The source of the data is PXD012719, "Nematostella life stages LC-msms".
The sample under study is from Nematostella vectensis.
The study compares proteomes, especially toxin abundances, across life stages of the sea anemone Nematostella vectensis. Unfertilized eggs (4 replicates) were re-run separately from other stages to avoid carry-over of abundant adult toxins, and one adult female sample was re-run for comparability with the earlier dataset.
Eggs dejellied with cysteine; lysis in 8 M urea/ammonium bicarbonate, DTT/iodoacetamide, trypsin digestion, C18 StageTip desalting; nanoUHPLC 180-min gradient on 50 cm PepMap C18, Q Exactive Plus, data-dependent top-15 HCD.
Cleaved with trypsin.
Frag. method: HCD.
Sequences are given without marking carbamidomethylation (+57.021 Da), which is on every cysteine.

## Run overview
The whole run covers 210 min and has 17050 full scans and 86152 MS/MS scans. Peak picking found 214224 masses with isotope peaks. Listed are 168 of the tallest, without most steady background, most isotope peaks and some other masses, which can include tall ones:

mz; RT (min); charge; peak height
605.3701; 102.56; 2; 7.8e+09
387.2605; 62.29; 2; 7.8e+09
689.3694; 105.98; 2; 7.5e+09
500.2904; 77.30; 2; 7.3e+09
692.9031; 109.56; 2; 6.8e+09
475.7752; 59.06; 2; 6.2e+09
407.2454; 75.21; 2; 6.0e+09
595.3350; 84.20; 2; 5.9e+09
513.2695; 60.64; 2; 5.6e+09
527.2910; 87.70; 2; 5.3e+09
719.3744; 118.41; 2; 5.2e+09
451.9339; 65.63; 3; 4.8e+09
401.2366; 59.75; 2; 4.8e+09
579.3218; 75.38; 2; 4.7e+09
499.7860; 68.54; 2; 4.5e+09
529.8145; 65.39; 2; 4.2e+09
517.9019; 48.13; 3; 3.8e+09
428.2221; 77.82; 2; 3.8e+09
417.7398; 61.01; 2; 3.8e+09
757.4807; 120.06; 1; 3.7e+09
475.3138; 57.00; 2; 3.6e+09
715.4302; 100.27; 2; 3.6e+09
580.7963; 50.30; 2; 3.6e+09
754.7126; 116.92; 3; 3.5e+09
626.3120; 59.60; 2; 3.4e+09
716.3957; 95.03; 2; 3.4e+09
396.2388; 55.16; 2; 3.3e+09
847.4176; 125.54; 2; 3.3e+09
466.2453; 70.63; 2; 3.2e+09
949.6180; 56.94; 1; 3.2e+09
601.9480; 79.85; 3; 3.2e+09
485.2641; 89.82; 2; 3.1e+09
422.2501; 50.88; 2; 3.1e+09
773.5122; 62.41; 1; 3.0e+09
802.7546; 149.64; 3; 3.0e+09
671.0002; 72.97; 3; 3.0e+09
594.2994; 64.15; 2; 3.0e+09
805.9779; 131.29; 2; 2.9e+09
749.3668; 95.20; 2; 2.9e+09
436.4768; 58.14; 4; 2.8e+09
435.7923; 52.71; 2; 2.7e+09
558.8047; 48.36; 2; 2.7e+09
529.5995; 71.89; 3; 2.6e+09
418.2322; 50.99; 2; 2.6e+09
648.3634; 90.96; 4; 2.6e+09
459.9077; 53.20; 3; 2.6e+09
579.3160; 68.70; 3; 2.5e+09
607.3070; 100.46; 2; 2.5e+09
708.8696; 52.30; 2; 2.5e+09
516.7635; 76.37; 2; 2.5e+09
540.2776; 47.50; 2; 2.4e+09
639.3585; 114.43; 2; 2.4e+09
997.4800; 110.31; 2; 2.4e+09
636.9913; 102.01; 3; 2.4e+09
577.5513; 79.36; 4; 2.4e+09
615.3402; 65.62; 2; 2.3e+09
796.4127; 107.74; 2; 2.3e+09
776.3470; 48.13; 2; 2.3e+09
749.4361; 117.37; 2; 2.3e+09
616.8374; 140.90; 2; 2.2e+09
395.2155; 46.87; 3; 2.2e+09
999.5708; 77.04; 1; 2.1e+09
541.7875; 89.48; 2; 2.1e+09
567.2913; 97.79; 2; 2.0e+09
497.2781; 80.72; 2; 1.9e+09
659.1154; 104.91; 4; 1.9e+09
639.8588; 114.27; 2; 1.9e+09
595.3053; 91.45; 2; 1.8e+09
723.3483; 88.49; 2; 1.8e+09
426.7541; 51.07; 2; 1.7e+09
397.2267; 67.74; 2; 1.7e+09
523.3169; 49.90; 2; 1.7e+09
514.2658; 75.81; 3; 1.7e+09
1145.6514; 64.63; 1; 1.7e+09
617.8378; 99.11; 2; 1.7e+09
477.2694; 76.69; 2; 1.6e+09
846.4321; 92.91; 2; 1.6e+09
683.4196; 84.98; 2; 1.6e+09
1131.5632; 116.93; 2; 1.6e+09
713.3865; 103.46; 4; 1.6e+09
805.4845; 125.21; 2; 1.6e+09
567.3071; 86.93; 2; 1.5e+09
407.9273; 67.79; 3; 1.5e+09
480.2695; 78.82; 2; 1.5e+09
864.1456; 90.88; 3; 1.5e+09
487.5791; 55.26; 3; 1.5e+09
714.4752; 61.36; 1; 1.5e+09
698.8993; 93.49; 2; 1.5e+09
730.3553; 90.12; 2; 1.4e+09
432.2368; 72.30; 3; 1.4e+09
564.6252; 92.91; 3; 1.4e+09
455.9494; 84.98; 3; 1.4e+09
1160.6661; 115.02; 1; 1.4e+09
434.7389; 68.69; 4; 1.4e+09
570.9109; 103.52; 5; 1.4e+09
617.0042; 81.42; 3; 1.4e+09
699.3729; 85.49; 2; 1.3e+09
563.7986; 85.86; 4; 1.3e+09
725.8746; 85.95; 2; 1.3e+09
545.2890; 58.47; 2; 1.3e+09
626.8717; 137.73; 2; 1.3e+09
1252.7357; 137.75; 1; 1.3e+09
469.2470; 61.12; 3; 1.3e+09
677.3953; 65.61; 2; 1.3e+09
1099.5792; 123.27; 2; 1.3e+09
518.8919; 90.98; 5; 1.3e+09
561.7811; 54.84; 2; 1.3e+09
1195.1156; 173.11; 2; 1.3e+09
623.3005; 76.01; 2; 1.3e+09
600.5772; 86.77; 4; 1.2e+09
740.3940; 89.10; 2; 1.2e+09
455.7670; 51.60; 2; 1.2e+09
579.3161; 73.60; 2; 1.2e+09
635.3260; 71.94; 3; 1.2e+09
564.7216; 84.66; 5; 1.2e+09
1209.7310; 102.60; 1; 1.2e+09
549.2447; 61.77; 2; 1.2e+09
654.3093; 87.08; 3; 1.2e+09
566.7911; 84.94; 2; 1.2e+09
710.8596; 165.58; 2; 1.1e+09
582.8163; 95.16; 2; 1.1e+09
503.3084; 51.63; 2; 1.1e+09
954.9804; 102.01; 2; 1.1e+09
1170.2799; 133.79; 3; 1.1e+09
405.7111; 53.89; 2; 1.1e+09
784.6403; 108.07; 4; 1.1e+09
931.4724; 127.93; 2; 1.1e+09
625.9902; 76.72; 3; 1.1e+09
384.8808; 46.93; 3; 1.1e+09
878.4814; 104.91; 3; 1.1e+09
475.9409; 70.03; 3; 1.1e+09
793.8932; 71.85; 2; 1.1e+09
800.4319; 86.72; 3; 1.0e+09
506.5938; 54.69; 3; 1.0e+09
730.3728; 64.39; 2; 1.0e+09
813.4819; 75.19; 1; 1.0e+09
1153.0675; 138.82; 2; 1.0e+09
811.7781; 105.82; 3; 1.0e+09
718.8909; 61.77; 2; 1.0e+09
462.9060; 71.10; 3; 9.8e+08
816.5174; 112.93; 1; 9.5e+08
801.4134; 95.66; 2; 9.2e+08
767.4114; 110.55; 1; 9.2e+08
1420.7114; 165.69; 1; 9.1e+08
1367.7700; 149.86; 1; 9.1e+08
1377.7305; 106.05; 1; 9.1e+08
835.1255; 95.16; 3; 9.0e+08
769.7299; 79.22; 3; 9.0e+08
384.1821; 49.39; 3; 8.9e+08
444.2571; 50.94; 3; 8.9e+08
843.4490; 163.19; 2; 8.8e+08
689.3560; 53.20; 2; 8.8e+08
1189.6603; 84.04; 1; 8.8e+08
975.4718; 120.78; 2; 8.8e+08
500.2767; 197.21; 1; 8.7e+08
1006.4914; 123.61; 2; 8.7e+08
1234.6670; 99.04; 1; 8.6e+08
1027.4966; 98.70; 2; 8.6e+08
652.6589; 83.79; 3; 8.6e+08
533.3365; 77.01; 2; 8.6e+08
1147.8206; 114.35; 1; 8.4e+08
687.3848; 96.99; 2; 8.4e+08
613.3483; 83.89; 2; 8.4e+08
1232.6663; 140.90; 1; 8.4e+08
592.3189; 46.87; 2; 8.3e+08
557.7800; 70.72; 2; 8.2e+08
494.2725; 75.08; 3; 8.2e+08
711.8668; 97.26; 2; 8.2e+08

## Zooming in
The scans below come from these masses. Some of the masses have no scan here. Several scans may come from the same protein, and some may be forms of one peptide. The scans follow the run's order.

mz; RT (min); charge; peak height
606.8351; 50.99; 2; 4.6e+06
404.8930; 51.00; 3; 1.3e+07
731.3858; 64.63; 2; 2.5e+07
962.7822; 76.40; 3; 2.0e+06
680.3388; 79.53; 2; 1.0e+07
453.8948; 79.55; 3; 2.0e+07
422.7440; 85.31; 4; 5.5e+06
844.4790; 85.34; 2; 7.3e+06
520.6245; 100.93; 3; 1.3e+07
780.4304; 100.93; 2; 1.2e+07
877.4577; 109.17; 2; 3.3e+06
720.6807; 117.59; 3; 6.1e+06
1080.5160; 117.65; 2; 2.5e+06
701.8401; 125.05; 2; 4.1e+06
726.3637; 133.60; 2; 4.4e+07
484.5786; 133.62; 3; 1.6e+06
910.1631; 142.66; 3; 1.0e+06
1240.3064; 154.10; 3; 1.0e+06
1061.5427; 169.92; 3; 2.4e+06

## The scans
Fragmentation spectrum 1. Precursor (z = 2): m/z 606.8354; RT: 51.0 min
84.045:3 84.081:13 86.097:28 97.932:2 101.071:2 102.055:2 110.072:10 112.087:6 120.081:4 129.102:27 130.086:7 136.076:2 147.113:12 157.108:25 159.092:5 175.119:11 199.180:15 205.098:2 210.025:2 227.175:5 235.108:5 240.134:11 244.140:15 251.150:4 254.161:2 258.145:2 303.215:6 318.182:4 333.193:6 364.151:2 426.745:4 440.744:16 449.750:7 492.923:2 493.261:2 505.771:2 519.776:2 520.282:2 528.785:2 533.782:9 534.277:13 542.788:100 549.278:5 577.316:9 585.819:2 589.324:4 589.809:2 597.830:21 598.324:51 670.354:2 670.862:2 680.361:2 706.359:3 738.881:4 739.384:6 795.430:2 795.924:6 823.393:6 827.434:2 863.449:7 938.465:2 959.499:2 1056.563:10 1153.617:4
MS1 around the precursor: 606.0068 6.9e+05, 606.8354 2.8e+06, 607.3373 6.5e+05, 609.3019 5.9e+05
Annotation:
147.113: y1
333.193: y2
706.359: y5
1056.563: y8
528.785: y8(2+)
254.161: b2
440.744: b7(2+)
533.782: b8(2+)
129.102: y1-18
130.086: y1-17
519.776: y8-18(2+)
863.449: b7-17
597.830: prec-18(2+)
598.324: prec-17(2+)
84.045: Imm-E-18
84.081: Imm-K-17
102.055: Imm-E
112.087: Imm-R-17
120.081: Imm-F
159.092: Imm-W
520.282: y8-18(2+) isotope
ID: RPPRPFEWK
Posterior probability: 99%
Not ruled out: none in contention

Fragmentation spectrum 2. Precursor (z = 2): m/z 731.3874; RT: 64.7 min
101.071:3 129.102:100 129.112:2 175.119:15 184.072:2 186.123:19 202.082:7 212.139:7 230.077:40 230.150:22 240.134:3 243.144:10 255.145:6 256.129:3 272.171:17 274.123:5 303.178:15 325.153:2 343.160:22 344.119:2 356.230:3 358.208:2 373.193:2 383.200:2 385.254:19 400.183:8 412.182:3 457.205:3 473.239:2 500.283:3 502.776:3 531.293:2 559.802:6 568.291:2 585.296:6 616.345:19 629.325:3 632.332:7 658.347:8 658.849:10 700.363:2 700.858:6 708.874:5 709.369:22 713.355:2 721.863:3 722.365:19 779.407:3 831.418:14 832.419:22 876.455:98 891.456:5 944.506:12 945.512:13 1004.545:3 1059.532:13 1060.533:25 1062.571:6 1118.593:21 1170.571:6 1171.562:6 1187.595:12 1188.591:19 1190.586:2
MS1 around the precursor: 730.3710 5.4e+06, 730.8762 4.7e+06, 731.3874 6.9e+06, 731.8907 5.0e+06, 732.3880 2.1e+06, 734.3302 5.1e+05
Annotation:
175.119: y1
303.178: y3
632.332: y6
779.407: y7
876.455: y8
1004.545: y9
502.776: y9(2+)
531.293: y10(2+)
1118.593: y11
559.802: y11(2+)
616.345: y12(2+)
230.077: b2
343.160: b3
400.183: b4
457.205: b5
585.296: b6
325.153: b3-18
202.082: a2
721.863: prec-18(2+)
722.365: prec-17(2+)
186.123: int GK
243.144: int GGK
356.230: int LGGK
129.112: Imm-R
ID: NDLGGKPFSLEGAR via the M+1 peak
Posterior probability: 90%
Not ruled out: none in contention

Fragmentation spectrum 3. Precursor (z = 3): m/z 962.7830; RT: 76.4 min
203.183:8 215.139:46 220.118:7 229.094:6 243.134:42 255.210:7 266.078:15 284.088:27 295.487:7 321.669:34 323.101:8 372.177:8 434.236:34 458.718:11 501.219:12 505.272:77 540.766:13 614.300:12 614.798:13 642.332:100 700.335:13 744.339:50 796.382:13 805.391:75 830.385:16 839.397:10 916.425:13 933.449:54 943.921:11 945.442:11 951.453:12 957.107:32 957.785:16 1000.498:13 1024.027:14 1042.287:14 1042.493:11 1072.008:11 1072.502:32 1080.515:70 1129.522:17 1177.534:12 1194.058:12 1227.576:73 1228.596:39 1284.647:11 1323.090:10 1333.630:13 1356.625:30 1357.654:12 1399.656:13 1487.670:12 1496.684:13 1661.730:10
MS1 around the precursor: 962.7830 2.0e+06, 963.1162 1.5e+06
Annotation:
434.236: y4
505.272: y5
642.332: y6
321.669: y6(2+)
805.391: y7
933.449: y8
1080.515: y9
540.766: y9(2+)
1227.576: y10
614.300: y10(2+)
1356.625: y11
1487.670: y12
943.921: y16(2+)
1072.008: y18(2+)
1129.522: y19(2+)
243.134: b2
372.177: b3
501.219: b4
744.339: b6
1000.498: b8
1284.647: b11
1399.656: b12
700.335: b12(2+)
830.385: b14(2+)
916.425: y8-17
458.718: y8-17(2+)
215.139: a2
957.107: prec-17(3+)
614.798: y10(2+) isotope
ID: LEEEKDKQGNLDMEFFQYHASTAR
Posterior probability: 99%
Not ruled out: none in contention

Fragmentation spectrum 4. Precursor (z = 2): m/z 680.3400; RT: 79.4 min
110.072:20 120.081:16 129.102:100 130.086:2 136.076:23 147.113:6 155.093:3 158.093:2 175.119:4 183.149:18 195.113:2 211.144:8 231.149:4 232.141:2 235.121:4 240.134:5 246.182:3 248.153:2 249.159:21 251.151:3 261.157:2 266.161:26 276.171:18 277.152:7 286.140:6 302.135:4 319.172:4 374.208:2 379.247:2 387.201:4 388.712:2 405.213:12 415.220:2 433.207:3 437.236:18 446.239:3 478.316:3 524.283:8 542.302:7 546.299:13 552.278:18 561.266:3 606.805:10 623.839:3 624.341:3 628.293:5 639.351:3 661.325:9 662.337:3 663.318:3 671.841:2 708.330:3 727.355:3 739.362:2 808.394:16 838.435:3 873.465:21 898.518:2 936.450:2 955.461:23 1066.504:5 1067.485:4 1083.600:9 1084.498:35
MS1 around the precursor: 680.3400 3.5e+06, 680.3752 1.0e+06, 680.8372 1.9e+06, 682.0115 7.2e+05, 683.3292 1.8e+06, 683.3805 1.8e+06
Annotation:
175.119: y1
232.141: y2
319.172: y3
546.299: y5
661.325: y6
808.394: y7
955.461: y8
1084.498: y9
606.805: y10(2+)
276.171: b2
405.213: b3
552.278: b4
158.093: y1-17
1066.504: y9-18
1067.485: y9-17
387.201: b3-18
524.283: a4
120.081: Imm-F
ID: FKEFFDNLSGR
Posterior probability: 99%
Not ruled out: none in contention

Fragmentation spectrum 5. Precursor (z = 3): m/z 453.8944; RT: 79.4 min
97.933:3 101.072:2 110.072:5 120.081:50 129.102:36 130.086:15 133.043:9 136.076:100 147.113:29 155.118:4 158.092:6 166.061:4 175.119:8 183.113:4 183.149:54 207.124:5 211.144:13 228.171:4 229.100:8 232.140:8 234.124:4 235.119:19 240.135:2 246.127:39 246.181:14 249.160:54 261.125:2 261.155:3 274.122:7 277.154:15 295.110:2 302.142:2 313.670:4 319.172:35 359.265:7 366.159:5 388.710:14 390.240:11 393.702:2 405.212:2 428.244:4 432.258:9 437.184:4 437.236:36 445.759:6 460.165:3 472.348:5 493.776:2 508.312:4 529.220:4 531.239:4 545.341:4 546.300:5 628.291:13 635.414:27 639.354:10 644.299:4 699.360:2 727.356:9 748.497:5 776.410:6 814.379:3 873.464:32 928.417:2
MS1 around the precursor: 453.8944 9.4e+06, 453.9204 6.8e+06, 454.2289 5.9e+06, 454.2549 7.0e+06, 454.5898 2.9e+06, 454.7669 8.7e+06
The same neutral mass as scan 4, at another charge and at about the same time. The peaks in common include that scan's b3, y1, y2, y3 and y5.
Annotation:
175.119: y1
232.140: y2
319.172: y3
432.258: y4
546.300: y5
405.212: b3
699.360: b5
814.379: b6
928.417: b7
158.092: y1-17
302.142: y3-17
644.299: y6-17
120.081: Imm-F
ID: FKEFFDNLSGR
Posterior probability: 99%
Not ruled out: none in contention
Another precursor seems to contribute: CLYILVK, 2+, precursor 454.77. Ions: y1 147.113, y2 246.181, b2 274.122, y3 359.265, b3 437.184, y4 472.348, y5 635.414, y6 748.497

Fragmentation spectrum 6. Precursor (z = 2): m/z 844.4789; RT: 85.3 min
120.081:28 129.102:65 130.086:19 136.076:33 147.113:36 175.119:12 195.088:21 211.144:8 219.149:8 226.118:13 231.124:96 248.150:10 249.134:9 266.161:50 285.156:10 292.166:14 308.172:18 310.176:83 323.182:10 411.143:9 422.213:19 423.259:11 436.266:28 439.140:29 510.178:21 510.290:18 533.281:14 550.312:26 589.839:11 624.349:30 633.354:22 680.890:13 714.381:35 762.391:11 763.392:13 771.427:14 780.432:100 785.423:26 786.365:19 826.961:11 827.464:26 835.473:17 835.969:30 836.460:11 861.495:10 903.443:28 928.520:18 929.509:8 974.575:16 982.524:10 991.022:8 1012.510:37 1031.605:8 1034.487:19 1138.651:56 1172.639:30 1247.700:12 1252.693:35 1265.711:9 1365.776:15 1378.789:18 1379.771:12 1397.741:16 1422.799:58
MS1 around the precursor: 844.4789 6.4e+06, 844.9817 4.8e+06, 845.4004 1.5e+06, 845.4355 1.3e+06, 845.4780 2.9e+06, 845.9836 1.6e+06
Annotation:
147.113: y1
310.176: y2
423.259: y3
510.290: y4
714.381: y6
827.464: y7
928.520: y8
1138.651: y10
1252.693: y11
1365.776: y12
1422.799: y13
780.432: y14(2+)
266.161: b2
323.182: b3
436.266: b4
550.312: b5
861.495: b8
974.575: b9
1031.605: b10
589.839: b11(2+)
633.354: b12(2+)
1378.789: b13
771.427: b14(2+)
129.102: y1-18
130.086: y1-17
292.166: y2-18
248.150: b2-18
249.134: b2-17
533.281: b5-17
1247.700: b12-18
624.349: b12-18(2+)
680.890: b13-18(2+)
835.473: prec-18(2+)
835.969: prec-17(2+)
195.088: int HG
211.144: int PL
285.156: int GIN
308.172: int HGI
422.213: int HGIN
120.081: Imm-F
136.076: Imm-Y
ID: KHGINPLTIGFSIYK
Posterior probability: 99%
Not ruled out: none in contention

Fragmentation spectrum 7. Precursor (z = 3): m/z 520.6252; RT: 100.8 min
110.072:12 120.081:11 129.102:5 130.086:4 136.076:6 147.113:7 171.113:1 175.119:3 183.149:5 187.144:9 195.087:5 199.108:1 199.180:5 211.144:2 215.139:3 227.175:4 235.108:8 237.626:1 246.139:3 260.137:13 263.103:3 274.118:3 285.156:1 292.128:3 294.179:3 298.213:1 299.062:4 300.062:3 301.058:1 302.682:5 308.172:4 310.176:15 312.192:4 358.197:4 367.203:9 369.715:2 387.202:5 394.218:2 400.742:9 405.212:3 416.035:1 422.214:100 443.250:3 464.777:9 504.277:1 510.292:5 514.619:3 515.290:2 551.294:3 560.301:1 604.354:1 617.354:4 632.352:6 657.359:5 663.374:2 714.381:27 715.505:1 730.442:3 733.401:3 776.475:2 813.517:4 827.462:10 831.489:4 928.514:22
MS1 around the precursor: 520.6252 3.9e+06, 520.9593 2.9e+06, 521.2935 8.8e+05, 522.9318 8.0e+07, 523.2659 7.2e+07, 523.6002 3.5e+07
Relative to scan 6, the neutral mass is about 128.09 Da lighter. Recurring here: scan 6's y1, y2, y4, y6, y7 and y8. Shifted by that mass: that scan's b3 to 195.087 (b2 here), b4 to 308.172 (b3 here), b5 to 422.214 (b4 here), b8 to 733.401 (b7 here).
Annotation:
147.113: y1
310.176: y2
510.292: y4
657.359: y5
714.381: y6
827.462: y7
928.514: y8
195.087: b2
308.172: b3
422.214: b4
260.137: b5(2+)
632.352: b6
733.401: b7
367.203: b7(2+)
129.102: y1-18
130.086: y1-17
358.197: b7-18(2+)
443.250: b9-18(2+)
560.301: b11-18(2+)
394.218: a4
604.354: a6
514.619: prec-18(3+)
171.113: int GI
183.149: int PL-28
187.144: int LT-28
211.144: int PL
215.139: int LT
235.108: int FS
274.118: int GFS-18
285.156: int GIN
292.128: int GFS
294.179: int PLT-18
312.192: int PLT
405.212: int IGFS
110.072: Imm-H
120.081: Imm-F
136.076: Imm-Y
ID: HGINPLTIGFSIYK
Posterior probability: 99%
Not ruled out: none in contention

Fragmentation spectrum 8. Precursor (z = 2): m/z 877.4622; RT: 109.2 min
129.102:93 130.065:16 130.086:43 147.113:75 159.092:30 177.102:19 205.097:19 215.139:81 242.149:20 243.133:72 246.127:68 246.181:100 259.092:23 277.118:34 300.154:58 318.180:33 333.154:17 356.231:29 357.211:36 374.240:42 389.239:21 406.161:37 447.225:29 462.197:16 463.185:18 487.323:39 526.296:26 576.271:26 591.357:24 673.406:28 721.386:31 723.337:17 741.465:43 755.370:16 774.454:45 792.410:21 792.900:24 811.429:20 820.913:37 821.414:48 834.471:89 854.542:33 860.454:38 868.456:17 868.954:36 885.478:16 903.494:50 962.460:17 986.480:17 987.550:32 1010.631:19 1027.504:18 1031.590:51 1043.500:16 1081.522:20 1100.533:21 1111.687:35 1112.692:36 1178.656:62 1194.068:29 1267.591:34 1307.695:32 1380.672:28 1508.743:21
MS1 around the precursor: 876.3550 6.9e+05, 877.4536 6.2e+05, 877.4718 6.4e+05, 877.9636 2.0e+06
Annotation:
147.113: y1
246.181: y2
374.240: y3
487.323: y4
673.406: y5
774.454: y6
903.494: y7
1031.590: y8
1178.656: y9
1307.695: y10
792.410: y12(2+)
820.913: y13(2+)
318.180: b3
447.225: b4
576.271: b5
723.337: b6
1081.522: b9
1267.591: b10
1380.672: b11
1508.743: b12
129.102: y1-18
130.086: y1-17
356.231: y3-18
357.211: y3-17
885.478: y7-18
962.460: b8-18
868.456: prec-18(2+)
868.954: prec-17(2+)
177.102: int GF-28
205.097: int GF
242.149: int LQ
259.092: int EE
277.118: int FE
406.161: int FEE
463.185: int GFEE
159.092: Imm-W
821.414: y13(2+) isotope
ID: LGFEEFKETWLQVK
Posterior probability: 99%
Not ruled out: none in contention
Another precursor seems to contribute: IEGMLDDTLDKIEESEGIDHLEK, 3+, precursor 877.09. Ions: b2 243.133, b3 300.154, y3 389.239, y4 526.296, y7 811.429, y9 1027.504

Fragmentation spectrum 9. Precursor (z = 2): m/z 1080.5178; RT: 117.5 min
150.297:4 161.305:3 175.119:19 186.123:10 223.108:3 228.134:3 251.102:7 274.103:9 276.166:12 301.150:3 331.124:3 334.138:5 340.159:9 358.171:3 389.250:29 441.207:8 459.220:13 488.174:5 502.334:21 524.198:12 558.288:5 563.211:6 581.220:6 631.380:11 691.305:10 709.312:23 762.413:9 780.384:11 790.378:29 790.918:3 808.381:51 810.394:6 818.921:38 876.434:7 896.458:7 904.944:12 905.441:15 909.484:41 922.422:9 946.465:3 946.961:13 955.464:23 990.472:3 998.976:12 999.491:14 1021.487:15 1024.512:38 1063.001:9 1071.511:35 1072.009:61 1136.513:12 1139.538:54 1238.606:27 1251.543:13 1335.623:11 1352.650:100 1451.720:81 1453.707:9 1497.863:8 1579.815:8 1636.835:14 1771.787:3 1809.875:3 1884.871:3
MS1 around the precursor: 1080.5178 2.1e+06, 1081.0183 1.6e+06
Annotation:
175.119: y1
276.166: y2
389.250: y3
502.334: y4
631.380: y5
762.413: y6
909.484: y7
1024.512: y8
1139.538: y9
1238.606: y10
1352.650: y11
1451.720: y12
1579.815: y13
1636.835: y14
818.921: y14(2+)
876.434: y15(2+)
904.944: y16(2+)
955.464: y17(2+)
998.976: y18(2+)
251.102: b2
524.198: b5
581.220: b6
709.312: b7
808.381: b8
922.422: b9
1021.487: b10
1136.513: b11
1251.543: b12
1771.787: b16
1884.871: b17
1335.623: y11-17
946.465: y17-18(2+)
946.961: y17-17(2+)
990.472: y18-17(2+)
334.138: b3-18
563.211: b6-18
691.305: b7-18
790.378: b8-18
223.108: a2
780.384: a8
1071.511: prec-18(2+)
1072.009: prec-17(2+)
186.123: int GK
274.103: int TGD
301.150: int DGK
331.124: int TGDG
358.171: int GDGK
905.441: y16(2+) isotope
ID: YSTGDGKVNVDDFMEILTR
Posterior probability: 99%
Not ruled out: none in contention

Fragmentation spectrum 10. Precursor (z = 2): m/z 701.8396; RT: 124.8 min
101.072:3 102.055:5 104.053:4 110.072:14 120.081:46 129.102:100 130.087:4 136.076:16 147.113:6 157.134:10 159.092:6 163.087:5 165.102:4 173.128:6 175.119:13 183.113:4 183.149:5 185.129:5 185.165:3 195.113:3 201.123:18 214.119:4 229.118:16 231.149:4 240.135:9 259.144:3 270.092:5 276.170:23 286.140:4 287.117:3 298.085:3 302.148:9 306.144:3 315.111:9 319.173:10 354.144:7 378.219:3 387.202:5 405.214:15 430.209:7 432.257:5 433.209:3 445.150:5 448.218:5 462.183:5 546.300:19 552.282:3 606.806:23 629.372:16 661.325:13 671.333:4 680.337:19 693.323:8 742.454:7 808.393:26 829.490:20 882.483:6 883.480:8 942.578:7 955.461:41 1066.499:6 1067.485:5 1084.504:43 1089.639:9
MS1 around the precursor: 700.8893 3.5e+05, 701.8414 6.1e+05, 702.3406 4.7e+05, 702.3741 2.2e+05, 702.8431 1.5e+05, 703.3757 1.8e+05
Against scan 4, the neutral mass is about 43.00 Da heavier. The peaks in common include that scan's y1, y5, y6, y7, y8 and y10(2+). Shifted by that mass: that scan's b2 to 319.173, b3 to 448.218.
Annotation:
175.119: y1
432.257: y4
546.300: y5
661.325: y6
808.393: y7
955.461: y8
606.806: y10(2+)
319.173: b2
448.218: b3
1084.504: b8
302.148: b2-17
430.209: b3-18
1066.499: b8-18
1067.485: b8-17
163.087: a1
693.323: prec-17(2+)
387.202: int KEF-18
405.214: int KEF
552.282: int KEFF
102.055: Imm-E
120.081: Imm-F
ID: (+43.01)-FKEFFDNLSGR
Posterior probability: 85%
Not ruled out: anything else, 15%

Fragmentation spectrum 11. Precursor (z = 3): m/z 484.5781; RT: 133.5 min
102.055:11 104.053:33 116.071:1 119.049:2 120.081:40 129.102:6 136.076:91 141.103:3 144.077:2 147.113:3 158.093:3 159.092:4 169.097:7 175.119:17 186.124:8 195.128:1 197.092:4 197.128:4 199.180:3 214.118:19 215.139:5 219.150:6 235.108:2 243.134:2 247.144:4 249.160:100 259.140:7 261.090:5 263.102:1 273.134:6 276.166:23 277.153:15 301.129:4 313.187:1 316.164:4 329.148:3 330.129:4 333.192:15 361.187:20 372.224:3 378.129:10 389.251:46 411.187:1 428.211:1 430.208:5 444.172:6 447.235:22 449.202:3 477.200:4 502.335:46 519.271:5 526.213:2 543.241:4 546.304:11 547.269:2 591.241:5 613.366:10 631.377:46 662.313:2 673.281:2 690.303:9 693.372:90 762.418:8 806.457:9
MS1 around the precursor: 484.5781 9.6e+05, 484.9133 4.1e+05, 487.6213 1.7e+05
Compared with scan 9, this peptide measures about 708.31 Da lighter. Recurring here: scan 9's y1, y2, y3, y4, y5 and y6. Moved by the same mass: scan 9's b9 to 214.118 (b2 here), b10 to 313.187 (b3 here), b11 to 428.211 (b4 here), b12 to 543.241 (b5 here).
Annotation:
175.119: y1
276.166: y2
389.251: y3
195.128: y3(2+)
502.335: y4
631.377: y5
762.418: y6
214.118: b2
313.187: b3
428.211: b4
543.241: b5
690.303: b6
158.093: y1-17
259.140: y2-17
372.224: y3-17
613.366: y5-18
197.092: b2-17
411.187: b4-17
526.213: b5-17
673.281: b6-17
186.124: a2
662.313: a6
329.148: int NVD
330.129: int VDD
378.129: int DDF
444.172: int NVDD
477.200: int VDDF
102.055: Imm-E
104.053: Imm-M
120.081: Imm-F
ID: VNVDDFMEILTR
Posterior probability: 99%
Not ruled out: none in contention

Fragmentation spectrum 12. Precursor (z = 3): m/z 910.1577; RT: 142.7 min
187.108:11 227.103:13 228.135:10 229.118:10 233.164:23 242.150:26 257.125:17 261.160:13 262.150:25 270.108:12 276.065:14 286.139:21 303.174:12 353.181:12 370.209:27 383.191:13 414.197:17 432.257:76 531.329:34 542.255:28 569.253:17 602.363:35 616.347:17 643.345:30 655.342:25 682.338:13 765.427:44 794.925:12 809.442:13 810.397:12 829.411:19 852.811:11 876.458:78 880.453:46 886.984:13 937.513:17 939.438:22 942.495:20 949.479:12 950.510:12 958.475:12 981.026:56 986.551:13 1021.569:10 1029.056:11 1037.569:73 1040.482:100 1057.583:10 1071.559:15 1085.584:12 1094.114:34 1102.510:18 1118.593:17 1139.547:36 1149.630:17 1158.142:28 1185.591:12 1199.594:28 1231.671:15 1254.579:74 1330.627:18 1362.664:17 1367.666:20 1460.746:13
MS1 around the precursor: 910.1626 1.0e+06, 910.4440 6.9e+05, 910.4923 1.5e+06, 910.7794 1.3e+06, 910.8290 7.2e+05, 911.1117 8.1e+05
Annotation:
303.174: y3
876.458: y8
1118.593: y11
1231.671: y12
616.347: y12(2+)
1460.746: y14
794.925: y15(2+)
886.984: y17(2+)
937.513: y18(2+)
981.026: y19(2+)
1037.569: y20(2+)
1094.114: y21(2+)
1158.142: y22(2+)
852.811: y24(3+)
286.139: b2
414.197: b3
542.255: b4
655.342: b5
986.551: y9-18
1029.056: y20-17(2+)
1085.584: y21-17(2+)
1149.630: y22-17(2+)
228.135: int LGG
370.209: int LQQ
ID: (+43.01)-ELQQILSTALKNDLGGKPFSLEGAR
Posterior probability: 85%
Not ruled out: anything else, 15%

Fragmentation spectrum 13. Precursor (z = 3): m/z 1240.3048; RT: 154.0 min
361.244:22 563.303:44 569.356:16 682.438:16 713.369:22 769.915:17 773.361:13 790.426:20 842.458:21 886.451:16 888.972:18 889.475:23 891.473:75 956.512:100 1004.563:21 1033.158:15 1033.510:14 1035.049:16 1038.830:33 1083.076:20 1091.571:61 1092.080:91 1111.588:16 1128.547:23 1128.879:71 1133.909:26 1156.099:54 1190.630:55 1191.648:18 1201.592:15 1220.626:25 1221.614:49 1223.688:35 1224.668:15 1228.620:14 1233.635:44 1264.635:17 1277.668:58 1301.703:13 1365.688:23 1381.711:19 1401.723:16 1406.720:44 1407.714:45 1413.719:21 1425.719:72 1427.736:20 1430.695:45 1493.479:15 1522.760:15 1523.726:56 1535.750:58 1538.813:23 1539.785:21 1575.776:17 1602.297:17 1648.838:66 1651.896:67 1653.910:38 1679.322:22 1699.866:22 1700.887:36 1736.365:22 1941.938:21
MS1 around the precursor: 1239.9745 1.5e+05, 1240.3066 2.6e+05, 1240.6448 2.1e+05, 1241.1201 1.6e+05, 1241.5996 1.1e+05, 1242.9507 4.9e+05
Annotation: no assignments
ID: unidentified

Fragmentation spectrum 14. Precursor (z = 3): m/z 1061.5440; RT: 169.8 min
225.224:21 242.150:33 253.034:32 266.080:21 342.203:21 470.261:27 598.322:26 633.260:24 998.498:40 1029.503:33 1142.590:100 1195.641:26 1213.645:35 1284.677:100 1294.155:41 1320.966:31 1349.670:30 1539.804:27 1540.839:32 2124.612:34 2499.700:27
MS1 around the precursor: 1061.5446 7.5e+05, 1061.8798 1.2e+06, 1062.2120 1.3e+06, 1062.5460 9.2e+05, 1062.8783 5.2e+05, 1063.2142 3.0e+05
Annotation:
1029.503: y9
1142.590: y10
1213.645: y11
1284.677: y12
1539.804: y15
342.203: b3
470.261: b4
598.322: b5
1195.641: y11-18
242.150: int IQ
ID: LDIQQGMLGDCWLLAAIAALTQHSALMNK
Posterior probability: 90%
Not ruled out: none in contention

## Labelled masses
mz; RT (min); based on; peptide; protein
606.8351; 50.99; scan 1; RPPRPFEWK; Uncharacterized protein (A7S7W7)
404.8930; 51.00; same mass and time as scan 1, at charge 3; RPPRPFEWK; Uncharacterized protein (A7S7W7)
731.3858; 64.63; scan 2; NDLGGKPFSLEGAR via the M+1 peak; Uncharacterized protein (A7S7W7)
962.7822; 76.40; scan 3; LEEEKDKQGNLDMEFFQYHASTAR; Uncharacterized protein (A7S7W7)
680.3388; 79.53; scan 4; FKEFFDNLSGR; Uncharacterized protein (A7S7W7)
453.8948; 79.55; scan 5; FKEFFDNLSGR; Uncharacterized protein (A7S7W7)
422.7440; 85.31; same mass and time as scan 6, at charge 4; KHGINPLTIGFSIYK; Uncharacterized protein (A7S7W7)
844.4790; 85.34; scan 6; KHGINPLTIGFSIYK; Uncharacterized protein (A7S7W7)
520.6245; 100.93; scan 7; HGINPLTIGFSIYK; Uncharacterized protein (A7S7W7)
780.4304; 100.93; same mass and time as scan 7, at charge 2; HGINPLTIGFSIYK; Uncharacterized protein (A7S7W7)
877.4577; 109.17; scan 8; LGFEEFKETWLQVK; Uncharacterized protein (A7S7W7)
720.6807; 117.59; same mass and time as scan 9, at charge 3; YSTGDGKVNVDDFMEILTR; Uncharacterized protein (A7S7W7)
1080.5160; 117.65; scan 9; YSTGDGKVNVDDFMEILTR; Uncharacterized protein (A7S7W7)
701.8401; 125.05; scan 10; (+43.01)-FKEFFDNLSGR; Uncharacterized protein (A7S7W7)
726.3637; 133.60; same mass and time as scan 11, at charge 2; VNVDDFMEILTR; Uncharacterized protein (A7S7W7)
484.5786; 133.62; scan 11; VNVDDFMEILTR; Uncharacterized protein (A7S7W7)
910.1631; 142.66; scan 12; (+43.01)-ELQQILSTALKNDLGGKPFSLEGAR; Uncharacterized protein (A7S7W7)
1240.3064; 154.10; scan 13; unknown; -
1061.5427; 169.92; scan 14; LDIQQGMLGDCWLLAAIAALTQHSALMNK; Uncharacterized protein (A7S7W7)

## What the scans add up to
- Scans 1, 2, 3, 4, 5, 6, 7, 8, 9, 10, 11, 12 and 14: 11 peptides of Uncharacterized protein (NEMVEDRAFT_v1g243450, A7S7W7). These scans cover residues 37-45, 64-92, 396-434, 513-523, 531-555, 569-582 and 627-645 of its 678 residues.